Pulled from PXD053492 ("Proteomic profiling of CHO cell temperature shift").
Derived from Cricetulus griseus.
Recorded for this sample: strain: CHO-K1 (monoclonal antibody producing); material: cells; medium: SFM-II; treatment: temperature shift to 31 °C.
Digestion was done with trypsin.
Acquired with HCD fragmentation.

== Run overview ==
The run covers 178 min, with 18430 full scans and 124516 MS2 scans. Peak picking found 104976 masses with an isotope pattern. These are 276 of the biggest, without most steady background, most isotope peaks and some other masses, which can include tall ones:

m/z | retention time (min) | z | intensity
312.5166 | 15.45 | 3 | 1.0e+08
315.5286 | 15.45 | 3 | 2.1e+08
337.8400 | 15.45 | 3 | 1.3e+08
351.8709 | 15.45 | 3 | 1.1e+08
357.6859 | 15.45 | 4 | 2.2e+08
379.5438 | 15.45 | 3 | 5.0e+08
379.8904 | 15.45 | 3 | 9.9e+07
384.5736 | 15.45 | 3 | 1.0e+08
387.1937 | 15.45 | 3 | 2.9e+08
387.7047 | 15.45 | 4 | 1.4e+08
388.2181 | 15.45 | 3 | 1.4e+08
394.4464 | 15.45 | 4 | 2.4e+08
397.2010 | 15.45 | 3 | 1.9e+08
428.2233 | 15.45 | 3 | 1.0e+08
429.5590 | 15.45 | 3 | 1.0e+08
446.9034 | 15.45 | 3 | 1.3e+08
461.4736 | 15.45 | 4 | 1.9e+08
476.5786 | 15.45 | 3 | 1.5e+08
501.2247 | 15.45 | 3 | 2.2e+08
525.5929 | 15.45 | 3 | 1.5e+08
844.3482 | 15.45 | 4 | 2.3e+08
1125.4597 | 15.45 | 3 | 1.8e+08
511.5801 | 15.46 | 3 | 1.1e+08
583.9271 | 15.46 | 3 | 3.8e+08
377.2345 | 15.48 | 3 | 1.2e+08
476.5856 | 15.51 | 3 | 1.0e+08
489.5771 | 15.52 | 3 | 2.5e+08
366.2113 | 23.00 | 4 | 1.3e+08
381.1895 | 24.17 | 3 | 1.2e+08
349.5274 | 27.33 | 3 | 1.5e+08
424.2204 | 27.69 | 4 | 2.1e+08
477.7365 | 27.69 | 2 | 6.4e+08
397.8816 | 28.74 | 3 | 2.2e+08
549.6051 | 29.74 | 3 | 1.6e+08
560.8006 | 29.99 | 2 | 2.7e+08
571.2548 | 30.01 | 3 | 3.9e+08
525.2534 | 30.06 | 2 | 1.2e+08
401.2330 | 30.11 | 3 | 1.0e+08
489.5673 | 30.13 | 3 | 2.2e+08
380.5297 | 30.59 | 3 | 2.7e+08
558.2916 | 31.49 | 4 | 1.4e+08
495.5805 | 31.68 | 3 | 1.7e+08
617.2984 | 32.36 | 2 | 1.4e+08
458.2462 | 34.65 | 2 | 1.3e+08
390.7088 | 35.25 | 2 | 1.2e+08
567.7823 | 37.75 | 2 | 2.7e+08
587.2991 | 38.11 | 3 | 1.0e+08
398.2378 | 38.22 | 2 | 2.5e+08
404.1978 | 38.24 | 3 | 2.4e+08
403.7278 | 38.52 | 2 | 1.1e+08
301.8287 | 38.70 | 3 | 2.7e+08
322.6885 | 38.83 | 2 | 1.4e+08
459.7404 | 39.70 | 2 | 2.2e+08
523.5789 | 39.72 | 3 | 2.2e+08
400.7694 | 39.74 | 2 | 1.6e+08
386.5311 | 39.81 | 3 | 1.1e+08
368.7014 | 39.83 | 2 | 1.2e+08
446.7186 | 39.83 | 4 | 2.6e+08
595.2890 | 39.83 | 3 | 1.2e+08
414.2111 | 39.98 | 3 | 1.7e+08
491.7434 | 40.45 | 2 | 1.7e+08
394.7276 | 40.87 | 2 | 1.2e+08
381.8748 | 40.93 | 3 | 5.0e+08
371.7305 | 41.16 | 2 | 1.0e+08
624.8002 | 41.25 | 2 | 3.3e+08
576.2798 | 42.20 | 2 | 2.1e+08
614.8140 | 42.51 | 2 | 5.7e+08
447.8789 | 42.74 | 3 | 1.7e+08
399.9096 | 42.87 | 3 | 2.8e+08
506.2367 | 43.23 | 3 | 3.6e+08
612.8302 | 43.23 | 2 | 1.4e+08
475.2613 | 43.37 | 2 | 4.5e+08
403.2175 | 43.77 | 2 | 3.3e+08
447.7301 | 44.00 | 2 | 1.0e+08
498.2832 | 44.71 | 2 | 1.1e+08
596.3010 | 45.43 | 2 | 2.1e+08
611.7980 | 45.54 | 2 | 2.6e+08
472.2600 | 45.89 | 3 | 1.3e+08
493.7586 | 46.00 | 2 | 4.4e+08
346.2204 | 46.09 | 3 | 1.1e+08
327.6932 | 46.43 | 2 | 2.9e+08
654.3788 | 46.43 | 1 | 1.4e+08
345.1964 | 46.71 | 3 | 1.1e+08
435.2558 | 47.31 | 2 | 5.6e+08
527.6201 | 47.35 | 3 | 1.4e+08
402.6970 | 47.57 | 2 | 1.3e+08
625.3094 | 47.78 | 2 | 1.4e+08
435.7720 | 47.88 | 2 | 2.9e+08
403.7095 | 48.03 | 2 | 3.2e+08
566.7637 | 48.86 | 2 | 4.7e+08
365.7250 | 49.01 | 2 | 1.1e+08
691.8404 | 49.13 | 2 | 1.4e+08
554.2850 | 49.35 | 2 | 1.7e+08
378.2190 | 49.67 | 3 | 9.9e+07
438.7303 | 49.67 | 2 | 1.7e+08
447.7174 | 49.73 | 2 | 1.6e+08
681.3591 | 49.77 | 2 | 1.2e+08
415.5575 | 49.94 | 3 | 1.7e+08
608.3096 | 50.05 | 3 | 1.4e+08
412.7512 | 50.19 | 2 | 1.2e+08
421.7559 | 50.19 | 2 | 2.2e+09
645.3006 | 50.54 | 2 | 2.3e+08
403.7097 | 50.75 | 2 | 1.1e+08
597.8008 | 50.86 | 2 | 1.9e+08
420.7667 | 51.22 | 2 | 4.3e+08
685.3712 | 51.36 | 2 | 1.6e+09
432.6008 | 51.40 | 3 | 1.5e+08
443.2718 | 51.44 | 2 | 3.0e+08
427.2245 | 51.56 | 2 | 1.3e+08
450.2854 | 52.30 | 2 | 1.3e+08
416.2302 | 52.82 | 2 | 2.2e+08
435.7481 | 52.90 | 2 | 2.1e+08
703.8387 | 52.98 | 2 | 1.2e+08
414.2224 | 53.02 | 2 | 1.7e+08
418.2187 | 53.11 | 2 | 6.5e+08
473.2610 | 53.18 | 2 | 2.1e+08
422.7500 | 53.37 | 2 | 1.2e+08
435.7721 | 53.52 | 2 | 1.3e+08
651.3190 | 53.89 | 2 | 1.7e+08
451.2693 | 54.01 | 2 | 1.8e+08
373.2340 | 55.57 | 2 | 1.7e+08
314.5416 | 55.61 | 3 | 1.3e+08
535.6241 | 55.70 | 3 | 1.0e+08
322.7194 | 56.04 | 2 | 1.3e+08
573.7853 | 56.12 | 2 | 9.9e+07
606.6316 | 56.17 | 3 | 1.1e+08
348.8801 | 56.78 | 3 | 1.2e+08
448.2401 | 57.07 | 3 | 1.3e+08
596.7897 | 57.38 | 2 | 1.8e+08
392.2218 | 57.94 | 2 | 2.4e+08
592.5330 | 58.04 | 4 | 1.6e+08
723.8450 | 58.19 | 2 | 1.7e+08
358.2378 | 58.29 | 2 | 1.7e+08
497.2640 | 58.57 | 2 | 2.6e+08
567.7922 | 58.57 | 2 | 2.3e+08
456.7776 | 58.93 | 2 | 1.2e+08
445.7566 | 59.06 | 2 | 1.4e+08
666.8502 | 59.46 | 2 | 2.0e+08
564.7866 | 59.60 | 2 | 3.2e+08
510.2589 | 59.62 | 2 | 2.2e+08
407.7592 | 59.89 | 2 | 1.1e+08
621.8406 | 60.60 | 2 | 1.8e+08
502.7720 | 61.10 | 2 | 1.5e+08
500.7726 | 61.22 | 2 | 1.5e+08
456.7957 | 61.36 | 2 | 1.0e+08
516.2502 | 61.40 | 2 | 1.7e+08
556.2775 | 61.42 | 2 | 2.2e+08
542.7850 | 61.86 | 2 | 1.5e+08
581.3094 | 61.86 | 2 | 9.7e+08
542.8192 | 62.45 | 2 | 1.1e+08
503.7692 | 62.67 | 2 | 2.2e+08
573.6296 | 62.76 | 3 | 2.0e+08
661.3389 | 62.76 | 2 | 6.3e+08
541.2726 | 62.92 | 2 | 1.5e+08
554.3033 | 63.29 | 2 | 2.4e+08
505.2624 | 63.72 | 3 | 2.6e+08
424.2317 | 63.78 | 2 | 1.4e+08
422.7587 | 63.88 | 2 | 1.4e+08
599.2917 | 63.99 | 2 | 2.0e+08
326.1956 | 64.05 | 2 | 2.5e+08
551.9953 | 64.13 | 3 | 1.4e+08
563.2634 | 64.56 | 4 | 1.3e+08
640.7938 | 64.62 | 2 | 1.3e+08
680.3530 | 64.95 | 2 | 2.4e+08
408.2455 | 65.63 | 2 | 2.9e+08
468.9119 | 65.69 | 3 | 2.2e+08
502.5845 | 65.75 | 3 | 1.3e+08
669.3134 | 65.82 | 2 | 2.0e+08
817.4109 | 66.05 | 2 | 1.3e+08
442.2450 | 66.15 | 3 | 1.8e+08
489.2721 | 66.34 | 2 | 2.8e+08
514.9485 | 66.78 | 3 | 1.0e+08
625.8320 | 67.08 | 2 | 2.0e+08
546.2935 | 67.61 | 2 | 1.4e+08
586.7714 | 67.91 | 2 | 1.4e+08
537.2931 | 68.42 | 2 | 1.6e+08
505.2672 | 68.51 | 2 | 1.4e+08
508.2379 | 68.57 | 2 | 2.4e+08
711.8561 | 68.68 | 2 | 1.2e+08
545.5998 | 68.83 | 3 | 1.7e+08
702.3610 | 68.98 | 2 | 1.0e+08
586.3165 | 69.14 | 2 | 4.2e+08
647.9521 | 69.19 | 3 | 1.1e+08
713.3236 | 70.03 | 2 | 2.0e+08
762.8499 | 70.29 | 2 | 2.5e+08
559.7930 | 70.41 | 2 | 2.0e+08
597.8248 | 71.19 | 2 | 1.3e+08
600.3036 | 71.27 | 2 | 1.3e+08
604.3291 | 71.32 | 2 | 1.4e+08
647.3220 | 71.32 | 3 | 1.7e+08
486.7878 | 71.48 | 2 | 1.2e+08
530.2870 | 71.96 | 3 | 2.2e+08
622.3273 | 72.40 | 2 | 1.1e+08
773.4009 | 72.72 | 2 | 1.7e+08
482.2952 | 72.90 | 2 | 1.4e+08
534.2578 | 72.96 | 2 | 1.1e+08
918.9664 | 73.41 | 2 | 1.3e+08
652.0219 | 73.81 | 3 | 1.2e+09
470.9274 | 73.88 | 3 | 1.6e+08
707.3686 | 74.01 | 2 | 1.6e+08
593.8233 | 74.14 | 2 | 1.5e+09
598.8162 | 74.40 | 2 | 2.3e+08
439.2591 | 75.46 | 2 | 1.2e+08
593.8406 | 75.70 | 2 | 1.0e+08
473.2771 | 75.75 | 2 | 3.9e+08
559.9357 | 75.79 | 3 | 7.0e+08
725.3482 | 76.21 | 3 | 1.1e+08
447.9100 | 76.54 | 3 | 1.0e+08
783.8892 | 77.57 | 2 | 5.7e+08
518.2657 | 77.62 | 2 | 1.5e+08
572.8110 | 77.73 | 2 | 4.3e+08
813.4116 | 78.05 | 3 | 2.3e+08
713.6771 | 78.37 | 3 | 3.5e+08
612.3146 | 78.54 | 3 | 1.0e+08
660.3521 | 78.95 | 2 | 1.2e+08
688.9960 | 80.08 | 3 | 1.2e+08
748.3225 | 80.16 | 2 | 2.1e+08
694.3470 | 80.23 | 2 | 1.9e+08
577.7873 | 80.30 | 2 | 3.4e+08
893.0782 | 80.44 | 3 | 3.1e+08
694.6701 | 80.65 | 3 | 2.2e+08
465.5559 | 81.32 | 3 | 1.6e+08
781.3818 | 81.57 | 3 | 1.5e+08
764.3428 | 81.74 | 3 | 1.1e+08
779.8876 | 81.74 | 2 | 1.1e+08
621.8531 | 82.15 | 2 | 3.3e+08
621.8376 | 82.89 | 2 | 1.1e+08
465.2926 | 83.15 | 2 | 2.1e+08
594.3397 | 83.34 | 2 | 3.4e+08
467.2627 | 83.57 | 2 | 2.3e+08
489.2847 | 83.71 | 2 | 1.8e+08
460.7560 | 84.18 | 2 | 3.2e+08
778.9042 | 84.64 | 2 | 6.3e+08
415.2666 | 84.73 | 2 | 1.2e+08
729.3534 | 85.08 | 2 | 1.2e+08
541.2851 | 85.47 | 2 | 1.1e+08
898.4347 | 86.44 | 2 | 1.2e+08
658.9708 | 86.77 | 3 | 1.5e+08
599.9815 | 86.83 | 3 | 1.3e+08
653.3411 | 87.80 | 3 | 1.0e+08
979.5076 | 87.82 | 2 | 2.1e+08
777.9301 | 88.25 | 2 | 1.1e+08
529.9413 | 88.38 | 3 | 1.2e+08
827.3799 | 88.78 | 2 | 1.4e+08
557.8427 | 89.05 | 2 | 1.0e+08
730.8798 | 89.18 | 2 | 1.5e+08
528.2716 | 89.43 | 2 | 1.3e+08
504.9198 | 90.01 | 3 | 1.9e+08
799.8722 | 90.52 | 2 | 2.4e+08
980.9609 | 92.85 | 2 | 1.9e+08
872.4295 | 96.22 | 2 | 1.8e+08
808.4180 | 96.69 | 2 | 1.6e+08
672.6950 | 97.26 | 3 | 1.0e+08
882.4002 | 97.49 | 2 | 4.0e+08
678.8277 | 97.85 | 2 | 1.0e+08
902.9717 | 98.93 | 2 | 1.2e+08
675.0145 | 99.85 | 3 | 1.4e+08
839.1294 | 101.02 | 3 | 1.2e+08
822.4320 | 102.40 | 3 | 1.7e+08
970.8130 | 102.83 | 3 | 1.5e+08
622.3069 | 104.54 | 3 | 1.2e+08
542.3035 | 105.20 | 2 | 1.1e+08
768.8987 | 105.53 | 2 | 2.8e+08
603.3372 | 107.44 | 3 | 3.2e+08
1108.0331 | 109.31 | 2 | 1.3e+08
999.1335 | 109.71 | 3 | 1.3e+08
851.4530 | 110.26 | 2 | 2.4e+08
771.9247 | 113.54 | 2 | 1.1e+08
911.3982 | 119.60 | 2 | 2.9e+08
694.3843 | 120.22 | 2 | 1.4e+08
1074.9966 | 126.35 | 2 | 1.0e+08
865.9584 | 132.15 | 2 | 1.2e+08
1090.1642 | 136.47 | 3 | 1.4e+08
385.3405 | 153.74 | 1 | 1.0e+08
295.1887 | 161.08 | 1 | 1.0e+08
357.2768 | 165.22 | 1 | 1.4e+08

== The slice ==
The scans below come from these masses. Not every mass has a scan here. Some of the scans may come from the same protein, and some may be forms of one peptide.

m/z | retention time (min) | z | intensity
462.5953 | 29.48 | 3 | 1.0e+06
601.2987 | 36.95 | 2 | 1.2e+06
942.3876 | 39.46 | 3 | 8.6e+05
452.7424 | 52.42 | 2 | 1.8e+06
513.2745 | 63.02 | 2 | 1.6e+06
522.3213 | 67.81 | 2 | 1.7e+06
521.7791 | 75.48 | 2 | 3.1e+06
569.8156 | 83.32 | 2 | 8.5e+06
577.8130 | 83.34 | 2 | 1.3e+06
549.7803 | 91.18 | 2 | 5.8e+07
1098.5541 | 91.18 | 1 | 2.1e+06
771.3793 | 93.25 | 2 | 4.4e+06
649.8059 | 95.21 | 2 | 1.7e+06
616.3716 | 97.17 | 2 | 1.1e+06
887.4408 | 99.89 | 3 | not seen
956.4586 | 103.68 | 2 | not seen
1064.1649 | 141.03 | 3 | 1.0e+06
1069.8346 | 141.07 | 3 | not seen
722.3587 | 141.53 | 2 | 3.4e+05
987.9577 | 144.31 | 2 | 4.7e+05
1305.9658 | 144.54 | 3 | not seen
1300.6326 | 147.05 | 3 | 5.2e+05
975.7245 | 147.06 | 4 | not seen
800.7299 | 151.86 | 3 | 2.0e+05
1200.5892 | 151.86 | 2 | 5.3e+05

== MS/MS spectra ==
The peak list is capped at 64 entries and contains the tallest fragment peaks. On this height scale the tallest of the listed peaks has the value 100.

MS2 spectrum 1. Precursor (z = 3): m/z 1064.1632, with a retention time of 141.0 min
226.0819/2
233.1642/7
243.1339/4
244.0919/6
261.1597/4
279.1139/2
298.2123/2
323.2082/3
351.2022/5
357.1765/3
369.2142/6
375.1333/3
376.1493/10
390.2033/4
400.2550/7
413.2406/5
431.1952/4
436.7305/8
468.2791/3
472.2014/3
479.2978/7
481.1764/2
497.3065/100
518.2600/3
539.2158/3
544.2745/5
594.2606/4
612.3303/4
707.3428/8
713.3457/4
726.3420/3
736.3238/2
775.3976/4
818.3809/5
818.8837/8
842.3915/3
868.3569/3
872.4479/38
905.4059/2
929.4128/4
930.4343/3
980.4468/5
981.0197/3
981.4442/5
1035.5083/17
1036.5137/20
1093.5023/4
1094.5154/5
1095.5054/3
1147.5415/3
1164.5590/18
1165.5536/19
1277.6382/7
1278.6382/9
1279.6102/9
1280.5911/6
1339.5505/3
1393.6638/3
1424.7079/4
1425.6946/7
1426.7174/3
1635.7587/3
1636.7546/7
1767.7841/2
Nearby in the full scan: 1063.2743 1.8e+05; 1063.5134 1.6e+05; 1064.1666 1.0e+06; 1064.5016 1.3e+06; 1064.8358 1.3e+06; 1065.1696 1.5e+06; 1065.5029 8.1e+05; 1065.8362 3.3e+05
Likeliest peptide: ALIDMYSEGLADLNEMFIEYPYDPPGVK 99%
From: glutathione transferase (LOC100753770, A0A8C2QM53)
Peak assignments: y5 (497.3065) | y8 (872.4479) | y9 iso1 (1036.5137) | b11 iso1 (1165.5536) | b11 (1164.5590) | y9 (1035.5083) | int PYD (376.1493) | y11 iso1 (1278.6382) | y8^2 (436.7305) | b6 (707.3428) | y4 (400.2550) | int FI-28 (233.1642) | y11 (1277.6382) | int NE (244.0919) | b9 iso1 (981.4442) | b9 (980.4468) | int PPGV (351.2022) | b5 (544.2745) | b4 (413.2406) | y6 (612.3303) | int FI (261.1597) | int FIE (390.2033) | y12 (1424.7079) | y7 (775.3976) | int IE (243.1339) | int DLNE (472.2014) | y9^2 (518.2600) | b15 (1635.7587) | int YPYD (539.2158) | y10-17 (1147.5415) | int NEM (375.1333) | int LNE (357.1765) | int NE-18 (226.0819) | b8-18 (905.4059) | b3 (298.2123) | int MF (279.1139)

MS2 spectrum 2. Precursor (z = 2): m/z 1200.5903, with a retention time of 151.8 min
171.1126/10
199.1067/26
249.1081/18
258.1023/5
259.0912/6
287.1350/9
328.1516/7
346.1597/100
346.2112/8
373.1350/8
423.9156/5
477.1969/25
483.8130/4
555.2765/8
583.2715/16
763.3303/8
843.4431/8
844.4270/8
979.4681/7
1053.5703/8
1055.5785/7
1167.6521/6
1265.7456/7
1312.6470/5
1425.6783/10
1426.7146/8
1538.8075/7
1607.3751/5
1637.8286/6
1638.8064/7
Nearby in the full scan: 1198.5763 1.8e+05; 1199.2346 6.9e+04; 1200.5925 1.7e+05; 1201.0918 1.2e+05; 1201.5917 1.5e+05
Likeliest peptide: GGEEPLPEGLFWLLVTGQMPTE 90%
From: Citrate synthase (Cs, A0A9J7F5P3)
Peak assignments: y3 (346.1597) | int PT (199.1067) | y4 (477.1969) | y2 (249.1081) | b6 (583.2715) | b13 (1425.6783) | int GL (171.1126) | int TGQ (287.1350) | b4 (373.1350) | y7 (763.3303) | a6 (555.2765) | b10 (979.4681) | y3-18 (328.1516) | b14 (1538.8075) | int EE (259.0912) | b15 (1637.8286) | b12 (1312.6470)

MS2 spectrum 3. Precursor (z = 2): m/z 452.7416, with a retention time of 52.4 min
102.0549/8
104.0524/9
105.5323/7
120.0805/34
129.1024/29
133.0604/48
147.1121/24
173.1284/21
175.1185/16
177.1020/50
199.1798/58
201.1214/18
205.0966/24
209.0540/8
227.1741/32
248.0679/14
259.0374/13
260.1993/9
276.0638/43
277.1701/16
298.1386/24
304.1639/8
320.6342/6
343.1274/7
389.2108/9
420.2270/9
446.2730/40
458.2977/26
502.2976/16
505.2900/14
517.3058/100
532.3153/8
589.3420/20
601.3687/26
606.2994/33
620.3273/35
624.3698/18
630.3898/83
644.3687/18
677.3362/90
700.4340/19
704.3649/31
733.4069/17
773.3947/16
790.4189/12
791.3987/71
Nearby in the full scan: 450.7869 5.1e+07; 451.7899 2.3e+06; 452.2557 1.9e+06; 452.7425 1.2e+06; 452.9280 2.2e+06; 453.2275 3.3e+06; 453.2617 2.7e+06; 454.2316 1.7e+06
Likeliest peptide: ISDMPTIK 99%
From: glutathione transferase (LOC100753770, A0A8C2QM53)
Peak assignments: y7 (791.3987) | y6 (704.3649) | y1-18 (129.1024) | y4 (458.2977) | y1 (147.1121) | b3-18 (298.1386) | a2 (173.1284) | y5 (589.3420) | b2 (201.1214) | y7-18 (773.3947) | y2 (260.1993) | Imm-M (104.0524)
Likely also present: GFVVINQK (2+), giving b2 (205.0966) | b3 (304.1639) | y4 (502.2976) | y5 (601.3687) | y6 (700.4340)

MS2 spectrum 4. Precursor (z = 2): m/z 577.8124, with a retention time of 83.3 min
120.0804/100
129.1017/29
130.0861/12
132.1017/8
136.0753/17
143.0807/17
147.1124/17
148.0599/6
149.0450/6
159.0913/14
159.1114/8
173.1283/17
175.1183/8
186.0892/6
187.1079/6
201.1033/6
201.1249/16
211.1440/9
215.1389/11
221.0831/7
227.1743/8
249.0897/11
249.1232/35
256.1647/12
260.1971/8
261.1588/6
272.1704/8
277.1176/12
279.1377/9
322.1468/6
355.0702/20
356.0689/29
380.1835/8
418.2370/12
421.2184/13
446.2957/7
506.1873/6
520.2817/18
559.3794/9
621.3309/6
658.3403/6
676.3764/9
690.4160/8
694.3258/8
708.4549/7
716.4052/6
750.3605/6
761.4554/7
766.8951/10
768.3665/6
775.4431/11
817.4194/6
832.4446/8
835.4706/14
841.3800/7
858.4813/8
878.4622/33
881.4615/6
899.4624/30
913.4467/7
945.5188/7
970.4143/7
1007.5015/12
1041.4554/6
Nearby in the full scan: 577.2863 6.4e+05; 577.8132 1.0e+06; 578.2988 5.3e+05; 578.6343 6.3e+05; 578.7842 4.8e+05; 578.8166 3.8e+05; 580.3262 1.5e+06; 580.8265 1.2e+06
Likeliest peptide: AALPSHVVTM(+15.99)L 85%
From: Citrate synthase (Cs, A0A9J7F5P3)
Peak assignments: y8 (899.4624) | b2 (143.0807) | b3 (256.1647) | b8 (775.4431) | y2-64 (215.1389) | y2 (279.1377) | b7 (676.3764) | y3 (380.1835) | y1 (132.1017) | b9-18 (858.4813)

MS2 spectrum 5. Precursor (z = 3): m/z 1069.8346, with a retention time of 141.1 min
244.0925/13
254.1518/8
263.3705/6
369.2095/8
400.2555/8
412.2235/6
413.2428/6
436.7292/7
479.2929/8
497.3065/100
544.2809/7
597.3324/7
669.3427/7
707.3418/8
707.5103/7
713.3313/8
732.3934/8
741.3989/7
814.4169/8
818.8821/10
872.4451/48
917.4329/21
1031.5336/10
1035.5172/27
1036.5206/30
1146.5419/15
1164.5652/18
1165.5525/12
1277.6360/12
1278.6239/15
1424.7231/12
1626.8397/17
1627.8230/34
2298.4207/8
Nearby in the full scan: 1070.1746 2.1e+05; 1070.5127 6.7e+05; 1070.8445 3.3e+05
Likeliest peptide: ALIDMYSEGLADLNEM(+15.99)FIEYPYDPPGVK picked at isotope +1 85%
From: glutathione transferase (LOC100753770, A0A8C2QM53)
Peak assignments: y5 (497.3065) | y8 (872.4451) | y9 iso1 (1036.5206) | y9 (1035.5172) | b11 (1164.5652) | b11-18 (1146.5419) | int NE (244.0925) | y12 (1424.7231) | y11 (1277.6360) | int PGV (254.1518) | y4 (400.2555) | b6 (707.3418) | y8^2 (436.7292) | b5 (544.2809) | b4 (413.2428)

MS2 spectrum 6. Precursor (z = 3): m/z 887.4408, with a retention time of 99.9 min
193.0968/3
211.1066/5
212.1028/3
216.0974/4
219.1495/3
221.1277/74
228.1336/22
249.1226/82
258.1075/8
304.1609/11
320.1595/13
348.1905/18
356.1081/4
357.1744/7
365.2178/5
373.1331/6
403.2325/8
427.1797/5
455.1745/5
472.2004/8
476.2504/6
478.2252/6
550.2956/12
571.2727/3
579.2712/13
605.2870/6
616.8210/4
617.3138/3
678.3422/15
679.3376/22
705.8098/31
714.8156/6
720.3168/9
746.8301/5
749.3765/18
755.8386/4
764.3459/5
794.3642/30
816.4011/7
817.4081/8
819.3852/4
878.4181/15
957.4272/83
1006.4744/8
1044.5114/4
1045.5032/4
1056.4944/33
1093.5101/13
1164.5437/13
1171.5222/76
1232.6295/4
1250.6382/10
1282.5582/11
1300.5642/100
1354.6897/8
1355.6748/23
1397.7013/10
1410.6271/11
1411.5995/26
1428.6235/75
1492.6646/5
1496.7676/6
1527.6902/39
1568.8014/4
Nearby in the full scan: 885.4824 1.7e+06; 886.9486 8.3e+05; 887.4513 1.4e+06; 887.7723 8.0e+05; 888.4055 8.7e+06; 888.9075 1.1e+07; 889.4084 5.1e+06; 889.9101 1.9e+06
Likeliest peptide: AAEELALGHLSSAFVASQEAVTSSER 85%
From: GPI transamidase component PIG-S (Pigs, G3IK45)
Peak assignments: y7 (749.3765) | y6 (678.3422) | y8 (878.4181) | y11 (1164.5437) | y10 (1093.5101) | y5 (579.2712) | y2 (304.1609) | b14 (1397.7013) | b13 (1250.6382) | y9 (1006.4744) | b15 (1496.7676) | y4 (478.2252) | b13-18 (1232.6295) | y16-18^2 (819.3852) | b13-18^2 (616.8210)
Likely also present: TFVQEDVYDEFVER (2+), giving b2 (249.1226) | b3 (348.1905) | b4 (476.2504) | y4 (550.2956) | b5 (605.2870) | y5 (679.3376) | b6 (720.3168) | y6 (794.3642) | y7 (957.4272) | y8 (1056.4944) | y9 (1171.5222) | y10 (1300.5642) | y11 (1428.6235) | y12 (1527.6902)

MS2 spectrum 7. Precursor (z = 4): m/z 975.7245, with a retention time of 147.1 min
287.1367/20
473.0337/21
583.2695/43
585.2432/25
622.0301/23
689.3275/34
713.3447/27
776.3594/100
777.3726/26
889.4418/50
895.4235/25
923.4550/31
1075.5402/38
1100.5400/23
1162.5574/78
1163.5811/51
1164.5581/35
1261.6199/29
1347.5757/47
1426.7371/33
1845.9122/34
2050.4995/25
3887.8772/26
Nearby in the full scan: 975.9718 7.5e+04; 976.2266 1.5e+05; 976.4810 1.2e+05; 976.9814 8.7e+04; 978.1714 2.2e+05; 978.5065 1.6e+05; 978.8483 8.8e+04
Likeliest peptide: GGEEPLPEGLFWLLVTGQMPTEEQVSWLSQEWAR 60%
From: Citrate synthase (Cs, A0A9J7F5P3), if the peptide is right
Peak assignments: y6 (776.3594) | y9 (1162.5574) | y7 (889.4418) | b6 (583.2695) | y8 (1075.5402) | y5 (689.3275) | y15 (1845.9122) | y15^2 (923.4550) | y10 (1261.6199)

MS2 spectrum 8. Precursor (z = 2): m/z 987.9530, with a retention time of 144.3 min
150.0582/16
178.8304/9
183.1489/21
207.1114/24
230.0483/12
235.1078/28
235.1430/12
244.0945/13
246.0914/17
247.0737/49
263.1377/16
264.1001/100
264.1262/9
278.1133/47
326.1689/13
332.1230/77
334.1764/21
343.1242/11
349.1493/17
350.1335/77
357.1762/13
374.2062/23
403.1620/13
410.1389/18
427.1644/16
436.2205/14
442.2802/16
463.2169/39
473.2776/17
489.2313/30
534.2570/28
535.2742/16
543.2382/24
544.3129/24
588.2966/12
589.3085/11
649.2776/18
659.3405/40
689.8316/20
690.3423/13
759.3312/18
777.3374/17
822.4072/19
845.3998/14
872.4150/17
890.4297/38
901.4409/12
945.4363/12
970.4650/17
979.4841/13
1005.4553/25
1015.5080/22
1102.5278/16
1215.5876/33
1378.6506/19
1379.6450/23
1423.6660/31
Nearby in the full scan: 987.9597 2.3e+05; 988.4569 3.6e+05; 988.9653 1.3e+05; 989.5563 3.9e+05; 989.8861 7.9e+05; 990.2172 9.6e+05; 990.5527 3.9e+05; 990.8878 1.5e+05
Likeliest peptide: DSFLADQLDPIYVAYNM 99%
From: Disco-interacting protein 2 homolog B isoform X2 (Dip2b, A0A9J7F6K9)
Peak assignments: y2 (264.1001) | b3 (350.1335) | b3-18 (332.1230) | y2-17 (247.0737) | int YN (278.1133) | b4 (463.2169) | b8 (890.4297) | b11 (1215.5876) | y12-18 (1423.6660) | int DPIY (489.2313) | int SF (235.1078) | b5 (534.2570) | b9 (1005.4553) | int SF-28 (207.1114) | int PIYVA (544.3129) | b12 iso1 (1379.6450) | int PIY (374.2062) | int YVA (334.1764) | b12 (1378.6506) | b7-18 (759.3312) | b6 (649.2776) | y3-17 (410.1389) | y8 (970.4650) | int AYN (349.1493) | b8-18 (872.4150) | b7 (777.3374) | int PIYV (473.2776) | y2-18 (246.0914) | y1 (150.0582) | y3 (427.1644) | int YV (263.1377) | int LDP (326.1689) | int DQ (244.0945) | int DQL (357.1762) | int YV-28 (235.1430)

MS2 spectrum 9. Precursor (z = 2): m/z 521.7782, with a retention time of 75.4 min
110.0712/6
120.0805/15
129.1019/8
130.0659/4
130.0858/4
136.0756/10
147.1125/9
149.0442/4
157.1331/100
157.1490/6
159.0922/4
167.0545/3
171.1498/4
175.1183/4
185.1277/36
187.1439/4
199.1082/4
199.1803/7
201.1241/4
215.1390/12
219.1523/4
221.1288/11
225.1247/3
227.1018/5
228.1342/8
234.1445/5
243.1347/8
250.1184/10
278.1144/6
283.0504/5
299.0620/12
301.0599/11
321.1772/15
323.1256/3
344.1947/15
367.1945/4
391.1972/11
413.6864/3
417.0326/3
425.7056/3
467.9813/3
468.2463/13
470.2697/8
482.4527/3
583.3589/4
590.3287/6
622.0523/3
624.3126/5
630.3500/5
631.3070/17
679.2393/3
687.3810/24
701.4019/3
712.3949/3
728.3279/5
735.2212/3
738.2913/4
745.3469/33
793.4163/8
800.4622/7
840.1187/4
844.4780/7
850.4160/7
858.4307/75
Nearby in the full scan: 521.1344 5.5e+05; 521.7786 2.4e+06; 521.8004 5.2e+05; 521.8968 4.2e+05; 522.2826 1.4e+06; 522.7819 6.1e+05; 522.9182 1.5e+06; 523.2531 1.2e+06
Likeliest peptide: AILNYFSSK 99%
From: glutathione transferase (LOC100753770, A0A8C2QM53)
Peak assignments: a2 (157.1331) | y7 (858.4307) | b2 (185.1277) | y6 (745.3469) | y5 (631.3070) | Imm-F (120.0805) | y3 (321.1772) | y4 (468.2463) | int LNY (391.1972) | Imm-Y (136.0756) | int NY-28 (250.1184) | y1 (147.1125) | int LN (228.1342) | y1-18 (129.1019) | int NY (278.1144) | y2 (234.1445) | y6-17 (728.3279) | y1-17 (130.0858)

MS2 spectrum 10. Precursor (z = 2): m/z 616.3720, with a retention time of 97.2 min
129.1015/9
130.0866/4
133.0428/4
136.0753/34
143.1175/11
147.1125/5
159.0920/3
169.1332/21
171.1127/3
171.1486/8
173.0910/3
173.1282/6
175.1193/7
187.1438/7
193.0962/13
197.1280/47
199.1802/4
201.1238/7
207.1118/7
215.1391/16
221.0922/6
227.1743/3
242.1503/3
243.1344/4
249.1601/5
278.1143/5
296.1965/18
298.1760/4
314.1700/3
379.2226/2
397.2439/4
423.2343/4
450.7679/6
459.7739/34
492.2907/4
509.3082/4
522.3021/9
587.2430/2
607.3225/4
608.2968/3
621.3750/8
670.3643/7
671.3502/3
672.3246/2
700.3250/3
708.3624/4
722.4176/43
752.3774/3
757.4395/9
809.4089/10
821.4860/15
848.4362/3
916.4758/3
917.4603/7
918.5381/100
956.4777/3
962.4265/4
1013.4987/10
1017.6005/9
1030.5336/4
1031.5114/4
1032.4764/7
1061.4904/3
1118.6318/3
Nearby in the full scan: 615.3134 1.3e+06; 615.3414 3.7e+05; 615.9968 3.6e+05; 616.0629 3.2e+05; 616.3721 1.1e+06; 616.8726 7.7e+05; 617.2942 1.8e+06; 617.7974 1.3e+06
Likeliest peptide: LTVPVTVVFTR 99%
From: GPI transamidase component PIG-S (Pigs, G3IK45)
Peak assignments: y8 (918.5381) | b2-18 (197.1280) | y6 (722.4176) | y8^2 (459.7739) | b3-18 (296.1965) | b2 (215.1391) | y7 (821.4860) | y9 (1017.6005) | y4 (522.3021) | y5 (621.3750) | y1 (175.1193) | int TV (201.1238) | a2 (187.1438) | int TV-28 (173.1282) | y8-18^2 (450.7679) | y9^2 (509.3082) | int TVPV (397.2439) | y3 (423.2343) | int TVP (298.1760)

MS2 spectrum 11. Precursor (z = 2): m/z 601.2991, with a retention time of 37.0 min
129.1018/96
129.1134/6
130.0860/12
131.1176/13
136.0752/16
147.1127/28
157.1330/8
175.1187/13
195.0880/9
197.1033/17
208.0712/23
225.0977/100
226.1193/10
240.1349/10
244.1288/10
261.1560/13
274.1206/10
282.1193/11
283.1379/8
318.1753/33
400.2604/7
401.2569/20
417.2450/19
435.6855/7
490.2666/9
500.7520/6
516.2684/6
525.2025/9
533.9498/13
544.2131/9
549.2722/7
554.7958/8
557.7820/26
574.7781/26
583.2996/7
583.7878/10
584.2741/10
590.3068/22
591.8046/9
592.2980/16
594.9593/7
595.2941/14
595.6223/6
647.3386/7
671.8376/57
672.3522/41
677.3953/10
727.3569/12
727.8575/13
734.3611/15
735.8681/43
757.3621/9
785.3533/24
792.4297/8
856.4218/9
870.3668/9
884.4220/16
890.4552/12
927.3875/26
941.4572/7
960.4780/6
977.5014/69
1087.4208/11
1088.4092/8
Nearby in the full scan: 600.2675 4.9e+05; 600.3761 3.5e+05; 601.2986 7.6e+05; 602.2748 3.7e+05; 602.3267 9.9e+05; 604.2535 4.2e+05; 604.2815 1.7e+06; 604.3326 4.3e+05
Likeliest peptide: SHGQDFLVGNK 99%
From: glutathione transferase (LOC100753770, A0A8C2QM53)
Peak assignments: b2 (225.0977) | y1-18 (129.1018) | y9 (977.5014) | y3 (318.1753) | y1 (147.1127) | y10^2 (557.7820) | b7 (785.3533) | y4 (417.2450) | a2 (197.1033) | prec-18^2 (592.2980) | b8 (884.4220) | y2 (261.1560) | y1-17 (130.0860) | b3 (282.1193) | y6 (677.3953) | y2-17 (244.1288) | b5 (525.2025) | a7 (757.3621) | y7 (792.4297) | y10-17^2 (549.2722) | b9 (941.4572) | y9-17 (960.4780)

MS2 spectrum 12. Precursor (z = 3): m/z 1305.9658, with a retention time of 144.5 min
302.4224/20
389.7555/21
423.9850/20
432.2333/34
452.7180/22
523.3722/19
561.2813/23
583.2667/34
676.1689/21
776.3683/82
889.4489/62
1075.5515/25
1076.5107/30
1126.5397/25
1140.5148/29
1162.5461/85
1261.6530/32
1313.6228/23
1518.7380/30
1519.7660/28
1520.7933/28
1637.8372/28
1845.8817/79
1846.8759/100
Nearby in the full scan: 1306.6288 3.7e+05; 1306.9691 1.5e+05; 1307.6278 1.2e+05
Likeliest peptide: GGEEPLPEGLFWLLVTGQM(+15.99)PTEEQVSWLSQEWAR 90%
From: Citrate synthase (Cs, A0A9J7F5P3)
Peak assignments: y15 iso1 (1846.8759) | y9 (1162.5461) | y6 (776.3683) | y15 (1845.8817) | y7 (889.4489) | y3 (432.2333) | b6 (583.2667) | y10 (1261.6530) | y12 (1518.7380) | b14-18 (1520.7933) | b15 (1637.8372) | y8 (1075.5515) | b11 (1126.5397) | y4 (561.2813)

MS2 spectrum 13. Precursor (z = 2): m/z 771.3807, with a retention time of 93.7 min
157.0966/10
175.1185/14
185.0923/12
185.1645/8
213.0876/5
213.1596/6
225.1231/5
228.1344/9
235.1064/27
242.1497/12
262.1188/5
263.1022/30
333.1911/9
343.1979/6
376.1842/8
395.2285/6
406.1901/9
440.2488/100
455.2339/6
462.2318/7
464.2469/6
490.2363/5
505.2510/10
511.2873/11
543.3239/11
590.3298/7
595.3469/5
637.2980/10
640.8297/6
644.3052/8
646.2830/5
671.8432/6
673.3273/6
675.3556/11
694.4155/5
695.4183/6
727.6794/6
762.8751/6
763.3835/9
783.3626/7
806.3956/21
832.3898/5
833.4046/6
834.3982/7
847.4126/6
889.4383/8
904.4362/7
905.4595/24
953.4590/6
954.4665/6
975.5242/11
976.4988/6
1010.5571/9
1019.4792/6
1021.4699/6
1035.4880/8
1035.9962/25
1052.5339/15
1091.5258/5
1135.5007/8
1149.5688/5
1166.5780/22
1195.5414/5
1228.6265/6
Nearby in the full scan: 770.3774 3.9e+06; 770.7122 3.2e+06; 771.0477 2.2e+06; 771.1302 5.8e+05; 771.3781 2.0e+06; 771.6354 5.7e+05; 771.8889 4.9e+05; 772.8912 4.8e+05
Likeliest peptide: DFINFVSEKEWK 99%
From: Thioredoxin-related transmembrane protein 1 (Tmx1, G3ILB1)
Peak assignments: b2 (263.1022) | a2 (235.1064) | y7 (905.4595) | y9 (1166.5780) | y6 (806.3956) | y8 (1052.5339) | b5 (637.2980) | y2 (333.1911) | prec-17^2 iso1 (763.3835) | b3 (376.1842) | y4 (590.3298) | y3 (462.2318) | prec-17^2 (762.8751) | b4 (490.2363) | y9-17 (1149.5688)

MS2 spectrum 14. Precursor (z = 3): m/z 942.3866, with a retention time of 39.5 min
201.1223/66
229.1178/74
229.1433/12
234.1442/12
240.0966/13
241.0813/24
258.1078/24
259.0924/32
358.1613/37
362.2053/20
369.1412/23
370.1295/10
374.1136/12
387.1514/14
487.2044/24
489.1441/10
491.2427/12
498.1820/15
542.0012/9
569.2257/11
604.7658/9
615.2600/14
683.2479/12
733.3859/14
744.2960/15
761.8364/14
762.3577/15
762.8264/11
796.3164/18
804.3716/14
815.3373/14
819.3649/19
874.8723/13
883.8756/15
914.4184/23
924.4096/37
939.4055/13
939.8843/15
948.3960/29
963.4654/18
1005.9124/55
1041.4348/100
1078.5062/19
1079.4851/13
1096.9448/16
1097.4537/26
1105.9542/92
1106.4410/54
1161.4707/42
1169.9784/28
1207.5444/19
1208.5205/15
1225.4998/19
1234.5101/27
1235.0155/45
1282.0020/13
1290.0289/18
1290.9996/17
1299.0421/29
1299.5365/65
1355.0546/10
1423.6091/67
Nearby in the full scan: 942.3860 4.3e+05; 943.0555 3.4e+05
Likeliest peptide: VEEEQEADEEDVSEEDTENKEGASK 99%
From: Thioredoxin-related transmembrane protein 1 (Tmx1, G3ILB1)
Peak assignments: y19^2 (1041.4348) | y20^2 (1105.9542) | b2 (229.1178) | y13 (1423.6091) | a2 (201.1223) | y23^2 iso1 (1299.5365) | y18^2 (1005.9124) | y22^2 iso1 (1235.0155) | y21-17^2 (1161.4707) | b3 (358.1613) | int EE (259.0924) | y17^2 (948.3960) | y23^2 (1299.0421) | y21^2 (1169.9784) | y22^2 (1234.5101) | y20-17^2 (1097.4537) | int EE-18 (241.0813) | b4 (487.2044) | int EQ (258.1078) | int EEQ-18 (369.1412) | y4 (362.2053) | y10 (1078.5062) | y22-18^2 (1225.4998) | y15^2 (819.3649) | y11 (1207.5444) | y23-18^2 (1290.0289) | y9 (963.4654) | y20-18^2 (1096.9448) | y16^2 (883.8756) | b6 (744.2960) | y17-17^2 (939.8843) | y14^2 (761.8364) | int EEQ (387.1514) | b7 (815.3373) | y7 (733.3859) | b5 (615.2600) | y16-18^2 (874.8723) | int EQ-18 (240.0966) | y17-18^2 (939.4055) | y2 (234.1442) | y5 (491.2427) | int DEED (489.1441) | y24-17^2 (1355.0546)

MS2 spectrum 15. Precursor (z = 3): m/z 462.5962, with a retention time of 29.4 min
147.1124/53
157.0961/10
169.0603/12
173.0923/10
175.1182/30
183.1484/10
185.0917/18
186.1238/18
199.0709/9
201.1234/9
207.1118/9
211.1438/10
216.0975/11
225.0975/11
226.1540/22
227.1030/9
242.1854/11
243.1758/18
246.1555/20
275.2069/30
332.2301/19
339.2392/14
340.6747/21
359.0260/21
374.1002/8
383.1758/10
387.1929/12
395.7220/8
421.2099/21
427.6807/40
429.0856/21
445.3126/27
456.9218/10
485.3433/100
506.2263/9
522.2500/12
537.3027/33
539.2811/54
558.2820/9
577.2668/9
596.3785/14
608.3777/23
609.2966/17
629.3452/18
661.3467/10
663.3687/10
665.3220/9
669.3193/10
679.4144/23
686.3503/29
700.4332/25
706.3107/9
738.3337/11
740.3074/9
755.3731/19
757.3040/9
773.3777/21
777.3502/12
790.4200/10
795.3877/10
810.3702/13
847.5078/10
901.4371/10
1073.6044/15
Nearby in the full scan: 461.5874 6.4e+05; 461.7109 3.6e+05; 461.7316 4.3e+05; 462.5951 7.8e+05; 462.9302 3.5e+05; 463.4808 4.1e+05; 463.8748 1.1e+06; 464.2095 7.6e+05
Likeliest peptide: KPSPEFSQPLKK 99%
From: Thioredoxin-related transmembrane protein 1 (Tmx1, G3ILB1)
Peak assignments: y4 (485.3433) | b5 (539.2811) | y1 (147.1124) | y9^2 (537.3027) | y2 (275.2069) | b6 (686.3503) | y6 (700.4332) | b2 (226.1540) | b7 (773.3777) | b7-18 (755.3731) | int PS (185.0917) | y11^2 (629.3452) | y4^2 (243.1758) | y9 (1073.6044) | int PLK (339.2392) | y5-17 (596.3785) | b7^2 (387.1929) | b5-17 (522.2500) | int SQ (216.0975) | int LK (242.1854) | y7 (847.5078) | int PL (211.1438) | prec-17^3 (456.9218) | int PL-28 (183.1484) | b8 (901.4371) | b6-17 (669.3193) | b3^2 (157.0961) | int PE (227.1030)

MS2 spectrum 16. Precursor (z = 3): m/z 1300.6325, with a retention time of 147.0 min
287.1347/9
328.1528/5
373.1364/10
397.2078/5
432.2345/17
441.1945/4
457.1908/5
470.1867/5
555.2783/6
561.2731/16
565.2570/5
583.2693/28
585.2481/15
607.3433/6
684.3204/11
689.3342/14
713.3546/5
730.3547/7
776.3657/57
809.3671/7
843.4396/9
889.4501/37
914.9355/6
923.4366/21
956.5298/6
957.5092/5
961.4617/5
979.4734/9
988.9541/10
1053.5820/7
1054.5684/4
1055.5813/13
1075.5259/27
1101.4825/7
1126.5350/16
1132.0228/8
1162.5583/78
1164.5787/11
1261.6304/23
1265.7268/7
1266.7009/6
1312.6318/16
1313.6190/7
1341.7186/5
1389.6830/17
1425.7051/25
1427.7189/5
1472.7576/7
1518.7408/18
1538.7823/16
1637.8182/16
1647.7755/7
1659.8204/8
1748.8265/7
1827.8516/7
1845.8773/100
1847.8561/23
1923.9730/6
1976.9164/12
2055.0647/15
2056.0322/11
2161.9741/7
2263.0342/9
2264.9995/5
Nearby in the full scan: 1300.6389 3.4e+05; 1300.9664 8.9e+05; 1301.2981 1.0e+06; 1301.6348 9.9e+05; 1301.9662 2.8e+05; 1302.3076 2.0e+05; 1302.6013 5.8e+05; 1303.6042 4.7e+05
Relative to scan 12, the neutral mass is about 16.00 Da lighter. The peaks in common include scan 12's y3, y4, y6, y7, y9, y10, y12 and y15.
Likeliest peptide: GGEEPLPEGLFWLLVTGQMPTEEQVSWLSQEWAR 99%
From: Citrate synthase (Cs, A0A9J7F5P3)
Peak assignments: y15 (1845.8773) | y9 (1162.5583) | y6 (776.3657) | y7 (889.4501) | b6 (583.2693) | y8 (1075.5259) | b13 (1425.7051) | y10 (1261.6304) | y15^2 (923.4366) | y12 (1518.7408) | y3 (432.2345) | y11 (1389.6830) | b14 (1538.7823) | b11 (1126.5350) | y4 (561.2731) | b12 (1312.6318) | int PTEEQ (585.2481) | y5 (689.3342) | y16 (1976.9164) | int PTEEQV (684.3204) | y16^2 (988.9541) | b4 (373.1364) | y19 (2263.0342) | b10 (979.4734) | int TGQ (287.1347) | y19^2 (1132.0228) | y18 (2161.9741) | y15-18 (1827.8516) | y14 (1748.8265) | y13 (1647.7755) | b8 (809.3671) | int PEGLFW (730.3547) | y15-17^2 (914.9355) | a6 (555.2783) | b18 (1923.9730) | int PLPEGL (607.3433) | int PTEE (457.1908) | b6-18 (565.2570) | b5 (470.1867) | int LPEG (397.2078) | b10-18 (961.4617)

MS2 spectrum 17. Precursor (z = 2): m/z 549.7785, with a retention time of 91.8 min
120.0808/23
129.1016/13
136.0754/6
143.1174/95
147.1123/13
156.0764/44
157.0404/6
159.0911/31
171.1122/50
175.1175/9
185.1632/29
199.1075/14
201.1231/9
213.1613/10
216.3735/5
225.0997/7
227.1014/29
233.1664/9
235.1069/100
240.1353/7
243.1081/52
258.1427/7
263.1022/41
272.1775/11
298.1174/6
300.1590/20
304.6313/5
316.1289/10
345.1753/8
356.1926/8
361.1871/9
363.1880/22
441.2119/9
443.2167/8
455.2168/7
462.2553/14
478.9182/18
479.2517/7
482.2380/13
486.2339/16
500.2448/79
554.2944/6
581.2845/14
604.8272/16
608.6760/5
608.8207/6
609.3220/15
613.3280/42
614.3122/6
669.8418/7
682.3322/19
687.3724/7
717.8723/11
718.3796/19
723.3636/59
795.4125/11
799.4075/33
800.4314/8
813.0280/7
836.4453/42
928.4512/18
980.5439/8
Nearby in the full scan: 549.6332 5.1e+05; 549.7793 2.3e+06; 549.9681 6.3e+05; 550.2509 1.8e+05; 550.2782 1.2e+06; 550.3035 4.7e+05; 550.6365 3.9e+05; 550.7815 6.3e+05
Compared with scan 13, the neutral mass is about 443.20 Da lighter. The peaks in common include that scan's b2. Shifted by that mass: scan 13's y6 to 363.1880 (y3 here), y7 to 462.2553 (y4 here), y8 to 609.3220 (y5 here), y9 to 723.3636 (y6 here).
Likeliest peptide: DFINFVSEK 90%
From: Thioredoxin-related transmembrane protein 1 (Tmx1, G3ILB1)
Peak assignments: a2 (235.1069) | y6 (723.3636) | y7 (836.4453) | b2 (263.1022) | Imm-F (120.0808) | y3 (363.1880) | y5 (609.3220) | y4 (462.2553) | y1 (147.1123) | y1-18 (129.1016) | int NFV (361.1871) | y3-18 (345.1753) | y2-18 (258.1427)

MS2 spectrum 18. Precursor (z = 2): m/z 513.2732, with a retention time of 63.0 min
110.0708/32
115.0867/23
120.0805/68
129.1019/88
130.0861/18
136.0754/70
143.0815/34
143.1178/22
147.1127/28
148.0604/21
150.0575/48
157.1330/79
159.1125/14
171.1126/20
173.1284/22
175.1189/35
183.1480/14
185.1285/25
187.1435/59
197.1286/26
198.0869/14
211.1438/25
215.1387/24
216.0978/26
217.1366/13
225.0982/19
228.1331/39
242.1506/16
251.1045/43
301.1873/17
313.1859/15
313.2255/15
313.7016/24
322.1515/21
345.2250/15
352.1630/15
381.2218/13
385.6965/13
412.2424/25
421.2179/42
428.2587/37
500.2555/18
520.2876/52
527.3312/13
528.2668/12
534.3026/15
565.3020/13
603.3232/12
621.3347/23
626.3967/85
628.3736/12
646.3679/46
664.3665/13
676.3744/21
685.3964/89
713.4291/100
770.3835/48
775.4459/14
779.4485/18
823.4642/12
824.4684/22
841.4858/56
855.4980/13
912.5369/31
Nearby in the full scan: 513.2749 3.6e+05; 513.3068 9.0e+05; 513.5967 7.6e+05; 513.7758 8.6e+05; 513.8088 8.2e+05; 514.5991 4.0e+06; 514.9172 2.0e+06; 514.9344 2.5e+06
Compared with scan 4, the neutral mass is about 129.08 Da lighter. The peaks in common include that scan's b2, b7 and b8. Moved by the same mass: scan 4's y2 to 150.0575 (y1 here), y3 to 251.1045 (y2 here), y8 to 770.3835 (y7 here).
Likeliest peptide: AALPSHVVTM 75%
From: Citrate synthase (Cs, A0A9J7F5P3), if the peptide is right
Peak assignments: y1 (150.0575) | y7 (770.3835) | y2 (251.1045) | b2 (143.0815) | Imm-H (110.0708) | a2 (115.0867) | b7 (676.3744) | b8 (775.4459) | y7^2 (385.6965)

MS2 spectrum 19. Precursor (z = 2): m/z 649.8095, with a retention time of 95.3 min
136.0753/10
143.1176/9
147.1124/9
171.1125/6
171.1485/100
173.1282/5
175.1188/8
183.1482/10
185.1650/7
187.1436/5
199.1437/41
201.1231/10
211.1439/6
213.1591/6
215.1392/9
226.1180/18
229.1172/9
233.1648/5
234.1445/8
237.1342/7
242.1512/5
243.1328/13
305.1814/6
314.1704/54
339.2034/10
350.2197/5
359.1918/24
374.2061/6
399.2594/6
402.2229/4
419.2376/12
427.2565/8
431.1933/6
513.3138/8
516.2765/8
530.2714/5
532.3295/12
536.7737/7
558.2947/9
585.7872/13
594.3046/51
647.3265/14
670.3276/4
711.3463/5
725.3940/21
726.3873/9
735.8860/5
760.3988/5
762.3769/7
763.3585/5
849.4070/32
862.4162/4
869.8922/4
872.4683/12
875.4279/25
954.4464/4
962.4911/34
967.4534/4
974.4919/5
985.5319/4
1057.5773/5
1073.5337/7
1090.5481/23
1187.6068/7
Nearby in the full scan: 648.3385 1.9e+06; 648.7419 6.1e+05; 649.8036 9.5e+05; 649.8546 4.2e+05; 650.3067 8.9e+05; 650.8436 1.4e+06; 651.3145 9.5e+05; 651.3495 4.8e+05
Likeliest peptide: none found

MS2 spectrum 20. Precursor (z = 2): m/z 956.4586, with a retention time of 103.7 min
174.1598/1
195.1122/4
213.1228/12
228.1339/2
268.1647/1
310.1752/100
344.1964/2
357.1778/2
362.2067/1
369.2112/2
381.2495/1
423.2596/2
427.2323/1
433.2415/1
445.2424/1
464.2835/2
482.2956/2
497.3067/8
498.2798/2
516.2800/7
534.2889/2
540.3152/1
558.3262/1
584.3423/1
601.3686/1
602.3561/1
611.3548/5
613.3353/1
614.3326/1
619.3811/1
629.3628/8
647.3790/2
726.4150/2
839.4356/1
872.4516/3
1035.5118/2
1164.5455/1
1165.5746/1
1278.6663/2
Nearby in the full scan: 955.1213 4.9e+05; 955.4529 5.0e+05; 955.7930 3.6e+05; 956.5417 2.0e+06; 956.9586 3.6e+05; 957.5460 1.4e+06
Compared with scan 1, the neutral mass is about 1278.57 Da lighter. Recurring here: that scan's y5, y8 and y9.
Likeliest peptide: LNEMFIEYPYDPPGVK 90%
From: glutathione transferase (LOC100753770, A0A8C2QM53)
Peak assignments: y5 (497.3067) | y8 (872.4516) | b3 (357.1778) | y9 (1035.5118) | b2 (228.1339) | y10 (1164.5455)

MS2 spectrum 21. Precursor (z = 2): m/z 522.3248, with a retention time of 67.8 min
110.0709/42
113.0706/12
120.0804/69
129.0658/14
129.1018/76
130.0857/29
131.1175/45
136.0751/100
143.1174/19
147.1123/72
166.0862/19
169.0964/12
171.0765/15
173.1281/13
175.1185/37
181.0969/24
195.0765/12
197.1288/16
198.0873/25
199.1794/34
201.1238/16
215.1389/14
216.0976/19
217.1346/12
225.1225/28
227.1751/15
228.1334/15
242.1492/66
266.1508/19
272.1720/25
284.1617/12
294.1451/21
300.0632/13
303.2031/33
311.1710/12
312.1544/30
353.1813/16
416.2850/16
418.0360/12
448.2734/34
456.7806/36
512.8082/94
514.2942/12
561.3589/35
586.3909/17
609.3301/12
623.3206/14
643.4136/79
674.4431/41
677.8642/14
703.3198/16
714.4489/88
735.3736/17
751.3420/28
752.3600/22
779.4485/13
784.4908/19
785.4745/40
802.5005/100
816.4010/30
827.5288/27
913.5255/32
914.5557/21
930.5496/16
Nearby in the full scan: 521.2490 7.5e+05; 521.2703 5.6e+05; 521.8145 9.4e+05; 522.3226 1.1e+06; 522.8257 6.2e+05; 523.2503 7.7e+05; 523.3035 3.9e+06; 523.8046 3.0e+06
Likeliest peptide: IQQLLSTLK 99%
From: Disco-interacting protein 2 homolog B isoform X2 (Dip2b, A0A9J7F6K9)
Peak assignments: y7 (802.5005) | y1-18 (129.1018) | y1 (147.1123) | b2 (242.1492) | y6 (674.4431) | y7-17 (785.4745) | y8-18^2 (456.7806) | y5 (561.3589) | y4 (448.2734) | y8-17 (913.5255) | y1-17 (130.0857) | b2-17 (225.1225) | y7-18 (784.4908) | b3-17 (353.1813)

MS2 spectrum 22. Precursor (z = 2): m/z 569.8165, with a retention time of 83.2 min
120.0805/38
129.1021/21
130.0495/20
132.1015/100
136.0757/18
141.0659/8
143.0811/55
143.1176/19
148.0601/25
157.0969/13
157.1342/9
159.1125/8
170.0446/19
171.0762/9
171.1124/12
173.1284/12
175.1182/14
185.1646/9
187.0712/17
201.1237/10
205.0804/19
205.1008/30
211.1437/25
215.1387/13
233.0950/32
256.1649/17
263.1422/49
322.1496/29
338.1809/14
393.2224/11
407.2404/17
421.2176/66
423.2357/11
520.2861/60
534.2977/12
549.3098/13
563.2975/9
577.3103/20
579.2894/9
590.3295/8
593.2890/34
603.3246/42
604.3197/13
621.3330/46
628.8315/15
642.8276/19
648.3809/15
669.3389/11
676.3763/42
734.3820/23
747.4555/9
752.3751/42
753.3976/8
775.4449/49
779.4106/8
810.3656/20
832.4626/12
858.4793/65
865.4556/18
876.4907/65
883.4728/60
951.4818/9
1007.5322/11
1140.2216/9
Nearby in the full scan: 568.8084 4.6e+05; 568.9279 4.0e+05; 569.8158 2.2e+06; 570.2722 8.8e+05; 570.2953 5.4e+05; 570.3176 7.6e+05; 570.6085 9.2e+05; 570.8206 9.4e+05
Relative to scan 4, this peptide measures about 15.99 Da lighter. Recurring here: scan 4's b2, b3, b7, b8 and y1. Moved by the same mass: scan 4's y2 to 263.1422, y8 to 883.4728.
Likeliest peptide: AALPSHVVTML 99%
From: Citrate synthase (Cs, A0A9J7F5P3)
Peak assignments: y1 (132.1015) | int PSHV (421.2176) | b9 (876.4907) | b9-18 (858.4793) | y8 (883.4728) | int PSHVV (520.2861) | b2 (143.0811) | y2 (263.1422) | b8 (775.4449) | int PSHVVT (621.3330) | b7 (676.3763) | int PSH (322.1496) | b6 (577.3103) | y8-18 (865.4556) | b3 (256.1649) | a7 (648.3809) | a6 (549.3098) | y10^2 (534.2977) | b10 (1007.5322) | int SHVV (423.2357)

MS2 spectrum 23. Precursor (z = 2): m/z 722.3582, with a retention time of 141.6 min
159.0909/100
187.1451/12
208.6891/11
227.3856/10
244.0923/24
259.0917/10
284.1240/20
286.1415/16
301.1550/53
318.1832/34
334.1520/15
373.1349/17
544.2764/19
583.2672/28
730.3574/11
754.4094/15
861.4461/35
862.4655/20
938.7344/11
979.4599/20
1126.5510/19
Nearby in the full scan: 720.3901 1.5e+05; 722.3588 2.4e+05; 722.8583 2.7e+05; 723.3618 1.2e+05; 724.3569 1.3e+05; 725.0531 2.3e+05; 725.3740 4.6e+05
Compared with scan 2, the neutral mass is about 956.46 Da lighter. Shared peaks include scan 2's b4, b6 and b10.
Likeliest peptide: GGEEPLPEGLFWL 90%
From: Citrate synthase (Cs, A0A9J7F5P3)
Peak assignments: Imm-W (159.0909) | y7 (861.4461) | y2 (318.1832) | b6 (583.2672) | b3 (244.0923) | int PEG (284.1240) | b10 (979.4599) | b11 (1126.5510) | int PEGLF (544.2764) | b4 (373.1349) | int FW (334.1520) | int PEGLFW (730.3574) | int EE (259.0917)

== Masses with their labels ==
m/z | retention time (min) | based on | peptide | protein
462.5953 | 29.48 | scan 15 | KPSPEFSQPLKK | Tmx1
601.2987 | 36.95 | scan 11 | SHGQDFLVGNK | glutathione transferase (A0A8C2QM53)
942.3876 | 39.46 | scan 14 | VEEEQEADEEDVSEEDTENKEGASK | Tmx1
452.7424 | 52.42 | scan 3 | ISDMPTIK | glutathione transferase (A0A8C2QM53)
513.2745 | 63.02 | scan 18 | AALPSHVVTM (uncertain) | Citrate synthase (A0A9J7F5P3), if the peptide is right
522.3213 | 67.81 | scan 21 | IQQLLSTLK | Dip2b
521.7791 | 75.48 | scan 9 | AILNYFSSK | glutathione transferase (A0A8C2QM53)
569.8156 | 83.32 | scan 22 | AALPSHVVTML | Citrate synthase (A0A9J7F5P3)
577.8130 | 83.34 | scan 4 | AALPSHVVTM(+15.99)L | Citrate synthase (A0A9J7F5P3)
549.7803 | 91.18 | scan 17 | DFINFVSEK | Tmx1
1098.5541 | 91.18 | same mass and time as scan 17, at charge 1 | DFINFVSEK | Tmx1
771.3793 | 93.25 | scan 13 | DFINFVSEKEWK | Tmx1
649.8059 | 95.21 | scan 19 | unknown | -
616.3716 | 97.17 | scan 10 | LTVPVTVVFTR | Pigs
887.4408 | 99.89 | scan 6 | AAEELALGHLSSAFVASQEAVTSSER | Pigs
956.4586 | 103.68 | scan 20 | LNEMFIEYPYDPPGVK | glutathione transferase (A0A8C2QM53)
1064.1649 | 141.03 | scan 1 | ALIDMYSEGLADLNEMFIEYPYDPPGVK | glutathione transferase (A0A8C2QM53)
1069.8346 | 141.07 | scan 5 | ALIDMYSEGLADLNEM(+15.99)FIEYPYDPPGVK picked at isotope +1 | glutathione transferase (A0A8C2QM53)
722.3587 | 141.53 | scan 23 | GGEEPLPEGLFWL | Citrate synthase (A0A9J7F5P3)
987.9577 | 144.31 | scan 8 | DSFLADQLDPIYVAYNM | Dip2b
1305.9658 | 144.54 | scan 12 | GGEEPLPEGLFWLLVTGQM(+15.99)PTEEQVSWLSQEWAR | Citrate synthase (A0A9J7F5P3)
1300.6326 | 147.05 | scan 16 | GGEEPLPEGLFWLLVTGQMPTEEQVSWLSQEWAR | Citrate synthase (A0A9J7F5P3)
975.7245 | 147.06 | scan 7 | GGEEPLPEGLFWLLVTGQMPTEEQVSWLSQEWAR (uncertain) | Citrate synthase (A0A9J7F5P3), if the peptide is right
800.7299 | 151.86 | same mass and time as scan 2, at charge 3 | GGEEPLPEGLFWLLVTGQMPTE | Citrate synthase (A0A9J7F5P3)
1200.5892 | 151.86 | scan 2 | GGEEPLPEGLFWLLVTGQMPTE | Citrate synthase (A0A9J7F5P3)

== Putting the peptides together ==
- Scans 1, 3, 5, 9, 11 and 20: 5 peptides of glutathione transferase (LOC100753770, A0A8C2QM53). These scans cover residues 70-78, 90-117, 142-152 and 188-195 of its 222 residues.
- Scans 2, 4, 12, 16, 22 and 23: 4 peptides of Citrate synthase (Cs, A0A9J7F5P3). These scans cover residues 110-143 and 145-155 of its 466 residues. Scans 7 and 18 may belong here too.
- Scans 6 and 10: 2 peptides of GPI transamidase component PIG-S (Pigs, G3IK45). These scans cover residues 61-71 and 475-500 of its 555 residues.
- Scans 8 and 21: 2 peptides of Disco-interacting protein 2 homolog B isoform X2 (Dip2b, A0A9J7F6K9). These scans cover residues 274-282 and 1558-1574 of its 1574 residues.
- Scans 13, 14, 15 and 17: 4 peptides of Thioredoxin-related transmembrane protein 1 (Tmx1, G3ILB1). These scans cover residues 122-133 and 221-257 of its 278 residues.